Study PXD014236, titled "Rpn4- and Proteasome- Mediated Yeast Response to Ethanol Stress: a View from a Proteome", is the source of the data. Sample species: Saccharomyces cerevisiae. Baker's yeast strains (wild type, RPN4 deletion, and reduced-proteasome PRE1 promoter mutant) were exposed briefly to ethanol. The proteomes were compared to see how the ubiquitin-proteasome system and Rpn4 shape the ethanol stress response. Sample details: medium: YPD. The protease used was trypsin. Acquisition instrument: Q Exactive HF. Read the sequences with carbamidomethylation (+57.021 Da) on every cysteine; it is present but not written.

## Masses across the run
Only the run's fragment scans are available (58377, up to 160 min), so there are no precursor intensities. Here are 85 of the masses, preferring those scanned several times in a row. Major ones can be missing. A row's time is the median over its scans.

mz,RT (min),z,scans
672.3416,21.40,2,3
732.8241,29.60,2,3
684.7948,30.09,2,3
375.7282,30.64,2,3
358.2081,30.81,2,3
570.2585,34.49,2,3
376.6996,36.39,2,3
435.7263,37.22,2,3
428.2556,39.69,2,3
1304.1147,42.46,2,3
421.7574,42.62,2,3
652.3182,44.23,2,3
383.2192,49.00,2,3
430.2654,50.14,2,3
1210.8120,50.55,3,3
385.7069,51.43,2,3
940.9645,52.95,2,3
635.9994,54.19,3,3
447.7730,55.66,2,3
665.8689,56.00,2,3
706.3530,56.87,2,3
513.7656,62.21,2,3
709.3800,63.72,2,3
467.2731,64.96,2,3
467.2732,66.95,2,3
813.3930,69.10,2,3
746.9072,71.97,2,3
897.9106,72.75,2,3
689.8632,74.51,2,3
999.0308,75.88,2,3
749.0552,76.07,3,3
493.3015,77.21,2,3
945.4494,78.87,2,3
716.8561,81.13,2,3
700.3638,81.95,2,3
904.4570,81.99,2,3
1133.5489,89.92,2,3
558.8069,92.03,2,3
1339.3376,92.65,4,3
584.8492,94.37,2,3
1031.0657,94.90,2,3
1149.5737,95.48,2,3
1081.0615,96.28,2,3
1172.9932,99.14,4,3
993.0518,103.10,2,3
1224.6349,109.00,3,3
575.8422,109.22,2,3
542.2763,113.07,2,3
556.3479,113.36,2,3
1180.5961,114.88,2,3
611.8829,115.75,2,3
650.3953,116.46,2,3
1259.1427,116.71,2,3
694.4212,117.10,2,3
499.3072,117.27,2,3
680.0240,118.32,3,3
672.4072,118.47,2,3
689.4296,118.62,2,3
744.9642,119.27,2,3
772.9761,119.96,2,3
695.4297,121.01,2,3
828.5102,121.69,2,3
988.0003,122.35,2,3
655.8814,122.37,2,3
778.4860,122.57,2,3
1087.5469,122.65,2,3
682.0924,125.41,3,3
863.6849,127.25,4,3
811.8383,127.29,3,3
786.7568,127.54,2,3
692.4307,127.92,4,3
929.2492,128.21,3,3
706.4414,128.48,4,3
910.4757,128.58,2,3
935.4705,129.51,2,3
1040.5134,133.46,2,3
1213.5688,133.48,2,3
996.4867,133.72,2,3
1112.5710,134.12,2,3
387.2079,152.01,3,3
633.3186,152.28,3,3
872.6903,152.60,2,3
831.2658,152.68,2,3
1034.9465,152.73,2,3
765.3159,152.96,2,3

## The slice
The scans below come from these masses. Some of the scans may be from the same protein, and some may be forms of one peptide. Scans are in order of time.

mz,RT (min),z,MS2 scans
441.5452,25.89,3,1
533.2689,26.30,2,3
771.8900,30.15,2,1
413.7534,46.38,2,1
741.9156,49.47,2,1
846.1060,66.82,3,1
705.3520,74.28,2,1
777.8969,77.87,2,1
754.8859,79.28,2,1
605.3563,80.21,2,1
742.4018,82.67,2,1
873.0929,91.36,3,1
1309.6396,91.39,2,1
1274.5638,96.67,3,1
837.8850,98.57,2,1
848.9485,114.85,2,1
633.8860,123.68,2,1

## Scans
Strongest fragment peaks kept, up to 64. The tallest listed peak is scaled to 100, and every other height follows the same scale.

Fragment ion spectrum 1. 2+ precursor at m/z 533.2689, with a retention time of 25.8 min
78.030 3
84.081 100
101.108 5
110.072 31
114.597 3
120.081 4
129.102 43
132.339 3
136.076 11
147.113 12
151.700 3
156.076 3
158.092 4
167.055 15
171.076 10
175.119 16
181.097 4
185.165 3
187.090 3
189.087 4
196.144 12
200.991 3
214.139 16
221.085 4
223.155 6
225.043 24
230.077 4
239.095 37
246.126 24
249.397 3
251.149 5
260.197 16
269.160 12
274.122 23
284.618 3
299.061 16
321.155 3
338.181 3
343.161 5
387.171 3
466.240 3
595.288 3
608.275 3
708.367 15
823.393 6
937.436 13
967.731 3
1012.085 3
Interpretation: KNDLEQYR (very strong, 99%)
Ions assigned: 175.119 y1 +R | 338.181 y2 +Y | 466.240 y3 +Q | 595.288 y4 +E | 708.367 y5 +L | 823.393 y6 +D | 937.436 y7 +N | 158.092 y1-NH3 | 321.155 y2-NH3 | 101.108 a1 | 84.081 imm(K-NH3) | 136.076 imm(Y)

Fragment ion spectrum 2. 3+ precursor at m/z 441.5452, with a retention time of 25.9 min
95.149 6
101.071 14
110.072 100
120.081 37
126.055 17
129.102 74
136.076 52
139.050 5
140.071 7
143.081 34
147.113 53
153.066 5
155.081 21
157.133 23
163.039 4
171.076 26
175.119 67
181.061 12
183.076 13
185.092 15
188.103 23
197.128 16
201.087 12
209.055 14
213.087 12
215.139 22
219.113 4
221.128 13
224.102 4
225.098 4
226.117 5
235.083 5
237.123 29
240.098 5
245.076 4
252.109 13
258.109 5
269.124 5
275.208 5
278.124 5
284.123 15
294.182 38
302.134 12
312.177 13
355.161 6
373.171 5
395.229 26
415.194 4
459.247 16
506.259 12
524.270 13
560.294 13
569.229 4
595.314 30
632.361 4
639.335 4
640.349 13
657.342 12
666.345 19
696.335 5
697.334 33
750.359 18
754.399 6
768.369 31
Interpretation: DTNHTPPTFHR (very strong, 99%)
Ions assigned: 175.119 y1 +R | 312.177 y2 +H | 459.247 y3 +F | 560.294 y4 +T | 657.342 y5 +P | 754.399 y6 +P | 569.229 b5 | 639.335 y5-H2O | 373.171 b7-H2O++ | 110.072 imm(H) | 120.081 imm(F)

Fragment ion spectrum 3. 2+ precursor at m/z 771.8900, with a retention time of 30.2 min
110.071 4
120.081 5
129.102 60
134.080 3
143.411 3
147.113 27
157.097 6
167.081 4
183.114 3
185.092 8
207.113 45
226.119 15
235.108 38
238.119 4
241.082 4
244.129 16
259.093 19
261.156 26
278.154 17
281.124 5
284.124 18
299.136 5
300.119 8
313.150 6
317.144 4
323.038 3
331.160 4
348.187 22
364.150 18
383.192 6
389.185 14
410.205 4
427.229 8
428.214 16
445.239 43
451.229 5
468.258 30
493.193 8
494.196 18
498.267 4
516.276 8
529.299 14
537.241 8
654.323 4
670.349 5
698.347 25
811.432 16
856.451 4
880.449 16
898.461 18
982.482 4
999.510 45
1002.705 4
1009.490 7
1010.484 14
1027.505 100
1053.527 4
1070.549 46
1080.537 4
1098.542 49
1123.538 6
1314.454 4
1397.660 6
Interpretation: RPVDTEISEAPSNK (very strong, 99%)
Ions assigned: 147.113 y1 +K | 261.156 y2 +N | 348.187 y3 +S | 445.239 y4 +P | 516.276 y5 +A | 468.258 b4 | 698.347 b6 +TE | 811.432 b7 +I | 898.461 b8 +S | 1027.505 b9 +E | 1098.542 b10 +A | 129.102 y1-H2O | 244.129 y2-NH3 | 331.160 y3-NH3 | 427.229 y4-H2O | 428.214 y4-NH3 | 498.267 y5-H2O | 451.229 b4-NH3 | 880.449 b8-H2O | 1009.490 b9-H2O | 1010.484 b9-NH3 | 1080.537 b10-H2O | 670.349 a6 | 999.510 a9 | 1070.549 a10 | 157.097 int PS-CO | 167.081 int PS-H2O | 185.092 int PS | 281.124 int PSN-H2O | 299.136 int PSN

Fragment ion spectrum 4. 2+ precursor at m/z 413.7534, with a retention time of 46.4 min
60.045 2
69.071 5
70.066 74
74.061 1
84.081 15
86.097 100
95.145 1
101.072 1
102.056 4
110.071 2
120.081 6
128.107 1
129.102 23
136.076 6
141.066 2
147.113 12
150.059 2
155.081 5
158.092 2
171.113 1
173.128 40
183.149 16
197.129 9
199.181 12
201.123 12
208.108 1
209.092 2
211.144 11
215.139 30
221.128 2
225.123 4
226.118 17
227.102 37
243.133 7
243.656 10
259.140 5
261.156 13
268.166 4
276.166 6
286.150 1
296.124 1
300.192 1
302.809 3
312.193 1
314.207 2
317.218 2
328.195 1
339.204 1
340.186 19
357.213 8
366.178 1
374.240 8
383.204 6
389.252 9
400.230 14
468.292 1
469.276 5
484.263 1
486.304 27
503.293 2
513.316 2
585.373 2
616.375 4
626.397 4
Interpretation: IPEILNK (very strong, 98%)
Ions assigned: 147.113 y1 +K | 261.156 y2 +N | 374.240 y3 +L | 357.213 y6++ +PEI | 211.144 b2 +IP | 340.186 b3 +E | 129.102 y1-H2O | 183.149 a2 | 312.193 a3 | 209.092 int PE-H2O | 215.139 int EI-CO | 225.123 int EI-H2O | 227.102 int PE | 243.133 int EI | 70.066 imm(P) | 84.081 imm(K-NH3) | 86.097 imm(L/I) | 102.056 imm(E)

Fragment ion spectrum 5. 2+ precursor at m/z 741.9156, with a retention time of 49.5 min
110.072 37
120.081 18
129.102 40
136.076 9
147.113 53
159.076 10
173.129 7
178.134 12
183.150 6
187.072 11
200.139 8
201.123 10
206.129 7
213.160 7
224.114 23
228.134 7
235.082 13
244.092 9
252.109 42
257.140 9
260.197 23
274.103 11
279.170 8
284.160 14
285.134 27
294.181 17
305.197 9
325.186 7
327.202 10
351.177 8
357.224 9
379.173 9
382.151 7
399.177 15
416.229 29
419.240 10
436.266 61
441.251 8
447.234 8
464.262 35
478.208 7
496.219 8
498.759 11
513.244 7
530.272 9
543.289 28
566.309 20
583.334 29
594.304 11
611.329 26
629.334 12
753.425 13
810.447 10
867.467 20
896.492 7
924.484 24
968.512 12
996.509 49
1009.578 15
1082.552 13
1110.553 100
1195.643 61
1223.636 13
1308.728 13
Interpretation: ADSLRPINENIIK (very strong, 99%)
Ions assigned: 147.113 y1 +K | 260.197 y2 +I | 187.072 b2 +AD | 274.103 b3 +S | 543.289 b5 +LR | 753.425 b7 +PI | 867.467 b8 +N | 996.509 b9 +E | 498.759 b9++ | 1110.553 b10 +N | 1223.636 b11 +I | 129.102 y1-H2O | 159.076 a2 | 968.512 a9 | 1082.552 a10 | 1195.643 a11 | 325.186 int PIN | 357.224 int SLR

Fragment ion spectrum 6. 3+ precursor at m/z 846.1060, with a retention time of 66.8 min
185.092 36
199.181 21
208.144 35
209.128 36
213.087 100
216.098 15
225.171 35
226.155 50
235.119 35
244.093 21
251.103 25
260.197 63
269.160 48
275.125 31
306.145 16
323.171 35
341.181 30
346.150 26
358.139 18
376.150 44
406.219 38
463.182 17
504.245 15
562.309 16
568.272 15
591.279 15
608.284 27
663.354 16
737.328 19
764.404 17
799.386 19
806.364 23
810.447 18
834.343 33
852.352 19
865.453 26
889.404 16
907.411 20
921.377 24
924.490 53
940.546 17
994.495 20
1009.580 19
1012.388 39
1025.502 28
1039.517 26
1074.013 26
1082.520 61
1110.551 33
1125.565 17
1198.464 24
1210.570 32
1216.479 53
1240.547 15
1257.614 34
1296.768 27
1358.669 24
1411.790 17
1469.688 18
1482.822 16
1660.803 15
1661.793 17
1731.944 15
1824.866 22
Relative to scan 5, this peptide measures about 1053.48 Da heavier. Recurring here: scan 5's y2. Shifted by that mass, divided by the ion's charge: scan 5's b2 to 1240.547 (b11 here), b9++ to 1025.502 (b18++ here).
Interpretation: KPDYSSQTFADSLRPINENIIK (strong, 95%)
Ions assigned: 260.197 y2 +IK | 940.546 y8 | 1296.768 y11 +SLR | 1411.790 y12 +D | 1482.822 y13 +A | 226.155 b2 +KP | 341.181 b3 +D | 504.245 b4 +Y | 591.279 b5 +S | 806.364 b7 +SQ | 907.411 b8 +T | 1240.547 b11 +FAD | 1025.502 b18++ | 1082.520 b19++ +N | 208.144 b2-H2O | 209.128 b2-NH3 | 323.171 b3-H2O | 889.404 b8-H2O | 1074.013 b19-NH3++ | 376.150 int PDY | 463.182 int PDYS | 568.272 int PINEN

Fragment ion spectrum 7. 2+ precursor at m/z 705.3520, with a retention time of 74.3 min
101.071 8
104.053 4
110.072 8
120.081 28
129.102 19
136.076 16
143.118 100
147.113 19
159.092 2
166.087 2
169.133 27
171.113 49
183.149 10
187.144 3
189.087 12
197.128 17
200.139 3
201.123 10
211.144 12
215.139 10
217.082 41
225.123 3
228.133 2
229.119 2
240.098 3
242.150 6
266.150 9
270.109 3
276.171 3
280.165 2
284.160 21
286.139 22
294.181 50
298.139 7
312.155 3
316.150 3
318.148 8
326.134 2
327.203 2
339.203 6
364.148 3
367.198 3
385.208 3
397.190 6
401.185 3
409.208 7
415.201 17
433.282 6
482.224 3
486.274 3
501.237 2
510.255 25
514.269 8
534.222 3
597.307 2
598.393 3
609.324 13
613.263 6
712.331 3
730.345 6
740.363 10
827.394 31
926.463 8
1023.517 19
Interpretation: AVDTPVSMVTDFK (very strong, 99%)
Ions assigned: 147.113 y1 +K | 294.181 y2 +F | 409.208 y3 +D | 510.255 y4 +T | 609.324 y5 +V | 740.363 y6 +M | 827.394 y7 +S | 926.463 y8 +V | 1023.517 y9 +P | 171.113 b2 +AV | 286.139 b3 +D | 129.102 y1-H2O | 276.171 y2-H2O | 143.118 a2 | 169.133 int PV-CO | 189.087 int DT-CO | 197.128 int PV | 201.123 int VT | 217.082 int DT | 266.150 int PVS-H2O | 284.160 int PVS | 298.139 int VDT-H2O | 316.150 int VDT | 318.148 int VSM | 364.148 int TDF | 385.208 int TPVS | 415.201 int PVSM | 514.269 int PVSMV | 104.053 imm(M) | 120.081 imm(F)

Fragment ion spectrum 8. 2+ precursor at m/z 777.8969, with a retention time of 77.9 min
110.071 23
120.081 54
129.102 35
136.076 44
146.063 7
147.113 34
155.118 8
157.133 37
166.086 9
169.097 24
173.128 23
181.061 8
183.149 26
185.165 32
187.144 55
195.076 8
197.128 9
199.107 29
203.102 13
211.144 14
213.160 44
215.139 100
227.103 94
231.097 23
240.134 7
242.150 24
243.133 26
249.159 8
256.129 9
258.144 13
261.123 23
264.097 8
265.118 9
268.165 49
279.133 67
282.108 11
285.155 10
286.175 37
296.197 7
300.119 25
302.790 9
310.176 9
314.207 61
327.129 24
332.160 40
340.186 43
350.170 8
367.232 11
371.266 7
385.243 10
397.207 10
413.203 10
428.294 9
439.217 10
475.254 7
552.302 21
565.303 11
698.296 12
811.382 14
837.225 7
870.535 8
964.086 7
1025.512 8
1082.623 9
Interpretation: ETSLVTIIGEDSYK (strong, 90%)
Ions assigned: 147.113 y1 +K | 310.176 y2 +Y | 397.207 y3 +S | 698.296 y6 +GED | 811.382 y7 +I | 1025.512 y9 +TI | 231.097 b2 +ET | 129.102 y1-H2O | 300.119 b3-H2O | 413.203 b4-H2O | 203.102 a2 | 136.076 imm(Y)

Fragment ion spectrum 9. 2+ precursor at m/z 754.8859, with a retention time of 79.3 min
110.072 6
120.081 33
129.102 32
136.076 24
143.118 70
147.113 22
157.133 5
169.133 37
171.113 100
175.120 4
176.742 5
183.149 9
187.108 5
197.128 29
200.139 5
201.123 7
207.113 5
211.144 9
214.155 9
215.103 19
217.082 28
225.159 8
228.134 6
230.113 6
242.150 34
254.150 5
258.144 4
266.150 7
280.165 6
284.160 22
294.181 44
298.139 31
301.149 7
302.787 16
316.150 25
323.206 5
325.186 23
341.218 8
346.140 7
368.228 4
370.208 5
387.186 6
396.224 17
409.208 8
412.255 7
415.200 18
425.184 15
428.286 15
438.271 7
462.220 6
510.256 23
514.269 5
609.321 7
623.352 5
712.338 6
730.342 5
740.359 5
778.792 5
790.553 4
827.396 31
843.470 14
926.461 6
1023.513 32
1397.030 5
Compared with scan 7, the neutral mass is about 99.07 Da heavier. The peaks in common include scan 7's y2, y3, y4, y5, y6, y7, y8 and y9.
Interpretation: VAVDTPVSMVTDFK (very strong, 99%)
Ions assigned: 147.113 y1 +K | 294.181 y2 +F | 409.208 y3 +D | 510.256 y4 +T | 609.321 y5 +V | 740.359 y6 +M | 827.396 y7 +S | 926.461 y8 +V | 1023.513 y9 +P | 171.113 b2 +VA | 129.102 y1-H2O | 143.118 a2 | 266.150 int PVS-H2O | 284.160 int PVS | 298.139 int VDT-H2O | 316.150 int VDT | 387.186 int AVDT | 415.200 int PVSM | 514.269 int PVSMV | 120.081 imm(F)

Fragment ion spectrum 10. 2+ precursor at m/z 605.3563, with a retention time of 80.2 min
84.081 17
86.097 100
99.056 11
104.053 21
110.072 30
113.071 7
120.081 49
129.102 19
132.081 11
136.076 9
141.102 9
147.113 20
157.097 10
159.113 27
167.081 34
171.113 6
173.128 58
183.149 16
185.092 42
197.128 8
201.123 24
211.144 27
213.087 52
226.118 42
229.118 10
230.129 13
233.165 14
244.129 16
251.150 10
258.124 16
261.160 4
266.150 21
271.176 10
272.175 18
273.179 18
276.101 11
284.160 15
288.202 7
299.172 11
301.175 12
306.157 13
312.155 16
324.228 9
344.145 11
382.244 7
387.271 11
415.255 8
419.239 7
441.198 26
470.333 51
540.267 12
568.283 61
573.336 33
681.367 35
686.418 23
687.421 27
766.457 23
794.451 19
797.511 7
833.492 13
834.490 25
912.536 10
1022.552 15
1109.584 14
Interpretation: SLPDVEVPLIK (moderate, 75%)
Ions assigned: 147.113 y1 +K | 470.333 y4 +PLI | 797.511 y7 +VEV | 912.536 y8 +D | 201.123 b2 +SL | 129.102 y1-H2O | 173.128 a2 | 312.155 int PDV | 324.228 int PLI | 344.145 int DVE | 441.198 int PDVE | 540.267 int PDVEV | 84.081 imm(K-NH3) | 86.097 imm(L/I)

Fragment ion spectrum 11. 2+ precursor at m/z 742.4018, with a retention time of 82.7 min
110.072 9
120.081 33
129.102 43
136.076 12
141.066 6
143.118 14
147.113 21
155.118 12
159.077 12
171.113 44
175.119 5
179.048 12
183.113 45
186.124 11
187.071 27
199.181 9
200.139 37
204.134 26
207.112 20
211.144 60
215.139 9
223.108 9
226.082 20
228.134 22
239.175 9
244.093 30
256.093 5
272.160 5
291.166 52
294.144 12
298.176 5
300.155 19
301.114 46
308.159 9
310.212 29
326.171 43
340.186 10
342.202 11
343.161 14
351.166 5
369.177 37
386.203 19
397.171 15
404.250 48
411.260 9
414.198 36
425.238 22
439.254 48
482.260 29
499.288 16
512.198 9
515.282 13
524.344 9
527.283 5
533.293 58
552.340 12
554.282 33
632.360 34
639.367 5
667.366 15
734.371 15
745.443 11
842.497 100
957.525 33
Interpretation: IGENIDPLVELSGK (very strong, 99%)
Ions assigned: 147.113 y1 +K | 204.134 y2 +G | 291.166 y3 +S | 404.250 y4 +L | 533.293 y5 +E | 632.360 y6 +V | 745.443 y7 +L | 842.497 y8 +P | 957.525 y9 +D | 171.113 b2 +IG | 300.155 b3 +E | 414.198 b4 +N | 527.283 b5 +I | 129.102 y1-H2O | 186.124 y2-H2O | 515.282 y5-H2O | 397.171 b4-NH3 | 143.118 a2 | 272.160 a3 | 386.203 a4 | 499.288 a5 | 301.114 int GEN | 310.212 int PLV | 326.171 int IDP | 342.202 int LVE | 343.161 int NID | 425.238 int DPLV | 439.254 int IDPL | 552.340 int PLVEL | 639.367 int PLVELS

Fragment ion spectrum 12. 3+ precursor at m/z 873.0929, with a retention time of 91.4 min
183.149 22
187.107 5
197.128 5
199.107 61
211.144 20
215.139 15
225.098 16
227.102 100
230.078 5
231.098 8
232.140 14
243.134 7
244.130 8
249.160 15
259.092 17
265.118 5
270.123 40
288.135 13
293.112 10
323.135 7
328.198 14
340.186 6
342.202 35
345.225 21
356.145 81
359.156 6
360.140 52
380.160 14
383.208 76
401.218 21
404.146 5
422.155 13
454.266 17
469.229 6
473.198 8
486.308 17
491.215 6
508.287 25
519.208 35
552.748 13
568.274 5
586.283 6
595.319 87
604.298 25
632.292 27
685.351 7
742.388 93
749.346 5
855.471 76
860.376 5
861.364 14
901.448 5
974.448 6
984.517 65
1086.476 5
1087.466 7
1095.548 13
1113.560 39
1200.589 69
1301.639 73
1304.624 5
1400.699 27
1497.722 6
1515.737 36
Interpretation: IPEEYLNDKDVTSEELFSYLGR (very strong, 99%)
Ions assigned: 232.140 y2 +GR | 345.225 y3 +L | 508.287 y4 +Y | 595.319 y5 +S | 742.388 y6 +F | 855.471 y7 +L | 984.517 y8 +E | 1113.560 y9 +E | 1200.589 y10 +S | 1301.639 y11 +T | 1400.699 y12 +V | 1515.737 y13 +D | 211.144 b2 +IP | 340.186 b3 +E | 469.229 b4 +E | 632.292 b5 +Y | 974.448 b8 +LND | 328.198 y3-NH3 | 1095.548 y9-H2O | 1497.722 y13-H2O | 183.149 a2 | 604.298 a5 | 199.107 int PE-CO | 215.139 int EL-CO | 227.102 int PE | 230.078 int ND | 231.098 int EE-CO | 243.134 int EL | 244.130 int DK | 259.092 int EE | 265.118 int EY-CO | 293.112 int EY | 356.145 int PEE | 359.156 int DKD | 404.146 int EEY-H2O | 422.155 int EEY | 473.198 int NDKD | 519.208 int PEEY

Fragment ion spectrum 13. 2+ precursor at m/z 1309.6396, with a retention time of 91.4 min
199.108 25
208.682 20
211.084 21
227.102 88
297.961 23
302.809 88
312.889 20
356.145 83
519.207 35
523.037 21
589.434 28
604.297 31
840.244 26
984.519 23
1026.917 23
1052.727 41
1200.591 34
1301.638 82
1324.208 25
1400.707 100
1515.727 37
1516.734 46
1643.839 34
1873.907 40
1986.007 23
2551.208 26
Interpretation: IPEEYLNDKDVTSEELFSYLGR as its M+1 isotope (strong, 90%)
Ions assigned: 984.519 y8 | 1200.591 y10 +SE | 1301.638 y11 +T | 1400.707 y12 +V | 1515.727 y13 +D | 1643.839 y14 +K | 1986.007 y17 +LND | 356.145 int PEE | 519.207 int PEEY | 1516.734 y13 M+1

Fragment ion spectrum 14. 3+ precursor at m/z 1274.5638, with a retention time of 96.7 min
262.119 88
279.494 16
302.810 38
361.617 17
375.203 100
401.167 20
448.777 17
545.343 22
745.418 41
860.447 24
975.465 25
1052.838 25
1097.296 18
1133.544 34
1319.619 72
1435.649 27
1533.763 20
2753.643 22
Interpretation: NFLFNQLFASETSGNEDDNNQDWGTDDAEEIKR as its M+2 isotope (strong, 85%)
Ions assigned: 545.343 y4 | 745.418 y6 +AE | 860.447 y7 +D | 975.465 y8 +D | 1133.544 y10 +GT | 1319.619 y11 +W | 262.119 b2 +NF | 375.203 b3 +L

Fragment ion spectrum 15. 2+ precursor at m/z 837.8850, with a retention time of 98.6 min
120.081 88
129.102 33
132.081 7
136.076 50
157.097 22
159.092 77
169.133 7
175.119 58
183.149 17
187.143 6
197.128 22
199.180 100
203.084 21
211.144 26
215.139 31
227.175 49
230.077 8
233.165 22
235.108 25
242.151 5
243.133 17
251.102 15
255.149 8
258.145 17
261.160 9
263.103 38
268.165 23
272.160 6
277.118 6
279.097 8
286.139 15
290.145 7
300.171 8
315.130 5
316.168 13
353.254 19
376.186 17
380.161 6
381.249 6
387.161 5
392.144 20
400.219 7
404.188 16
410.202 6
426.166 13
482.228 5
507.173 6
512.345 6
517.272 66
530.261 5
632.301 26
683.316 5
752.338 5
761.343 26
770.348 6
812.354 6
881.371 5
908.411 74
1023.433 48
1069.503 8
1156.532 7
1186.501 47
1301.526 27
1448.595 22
Interpretation: LLFDYDFEDLNDR (very strong, 99%)
Ions assigned: 175.119 y1 +R | 290.145 y2 +D | 404.188 y3 +N | 517.272 y4 +L | 632.301 y5 +D | 761.343 y6 +E | 908.411 y7 +F | 1023.433 y8 +D | 1186.501 y9 +Y | 1301.526 y10 +D | 1448.595 y11 +F | 227.175 b2 +LL | 387.161 y3-NH3 | 199.180 a2 | 230.077 int ND | 233.165 int LF-CO | 235.108 int FD-CO | 251.102 int DY-CO | 261.160 int LF | 263.103 int FD | 277.118 int FE | 279.097 int DY | 376.186 int LFD | 392.144 int DFE | 426.166 int FDY | 507.173 int DFED | 120.081 imm(F) | 136.076 imm(Y)

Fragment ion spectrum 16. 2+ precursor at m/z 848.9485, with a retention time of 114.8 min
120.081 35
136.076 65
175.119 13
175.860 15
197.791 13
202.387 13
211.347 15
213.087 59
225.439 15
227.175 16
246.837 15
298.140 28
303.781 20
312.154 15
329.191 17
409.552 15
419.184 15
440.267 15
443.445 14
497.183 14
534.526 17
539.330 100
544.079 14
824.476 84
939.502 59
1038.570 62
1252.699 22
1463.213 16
Interpretation: unassigned

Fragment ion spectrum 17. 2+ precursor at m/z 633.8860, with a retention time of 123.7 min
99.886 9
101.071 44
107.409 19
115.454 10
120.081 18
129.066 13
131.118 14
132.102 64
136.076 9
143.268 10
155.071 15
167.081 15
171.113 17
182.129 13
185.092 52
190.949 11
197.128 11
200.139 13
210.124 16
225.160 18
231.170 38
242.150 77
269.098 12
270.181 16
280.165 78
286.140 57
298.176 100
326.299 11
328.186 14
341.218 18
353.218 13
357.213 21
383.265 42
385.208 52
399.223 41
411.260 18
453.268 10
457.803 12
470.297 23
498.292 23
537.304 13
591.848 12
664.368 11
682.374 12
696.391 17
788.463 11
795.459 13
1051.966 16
Interpretation: LGIDVPSIIQVL (very strong, 99%)
Ions assigned: 132.102 y1 +L | 231.170 y2 +V | 171.113 b2 +LG | 399.223 b4 +ID | 498.292 b5 +V | 682.374 b7 +PS | 795.459 b8 +I | 341.218 y3-H2O | 664.368 b7-H2O | 470.297 a5 | 101.071 imm(Q)

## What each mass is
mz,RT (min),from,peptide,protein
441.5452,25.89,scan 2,DTNHTPPTFHR,VPH1
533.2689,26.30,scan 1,KNDLEQYR,VPH1
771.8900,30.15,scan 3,RPVDTEISEAPSNK,UBA2
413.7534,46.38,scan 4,IPEILNK,UBA2
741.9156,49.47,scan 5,ADSLRPINENIIK,SRV2
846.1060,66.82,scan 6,KPDYSSQTFADSLRPINENIIK,SRV2
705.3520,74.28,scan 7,AVDTPVSMVTDFK,SRV2
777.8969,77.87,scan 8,ETSLVTIIGEDSYK,UBA2
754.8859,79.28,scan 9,VAVDTPVSMVTDFK,SRV2
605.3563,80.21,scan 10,SLPDVEVPLIK (uncertain),"UBA2, if the peptide is right"
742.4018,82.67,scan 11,IGENIDPLVELSGK,SRV2
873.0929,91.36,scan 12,IPEEYLNDKDVTSEELFSYLGR,EMI2
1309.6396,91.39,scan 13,IPEEYLNDKDVTSEELFSYLGR as its M+1 isotope,EMI2
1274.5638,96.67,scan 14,NFLFNQLFASETSGNEDDNNQDWGTDDAEEIKR as its M+2 isotope,UBA2
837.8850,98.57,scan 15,LLFDYDFEDLNDR,UBA2
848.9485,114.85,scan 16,unknown,-
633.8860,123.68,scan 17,LGIDVPSIIQVL,VPH1

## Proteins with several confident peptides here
- Scans 1, 2 and 17: 3 peptides of V-type proton ATPase subunit a, vacuolar isoform (VPH1, P32563). These scans cover residues 135-142 and 360-382 of its 840 residues.
- Scans 3, 4, 8, 14 and 15: 5 peptides of Ubiquitin-activating enzyme E1-like (UBA2, P52488). These scans cover residues 4-17, 195-227, 250-256, 485-497 and 606-619 of its 636 residues. Scan 10 may belong here too.
- Scans 5, 6, 7, 9 and 11: 5 peptides of Adenylyl cyclase-associated protein (SRV2, P17555). These scans cover residues 85-98, 129-150 and 180-193 of its 526 residues.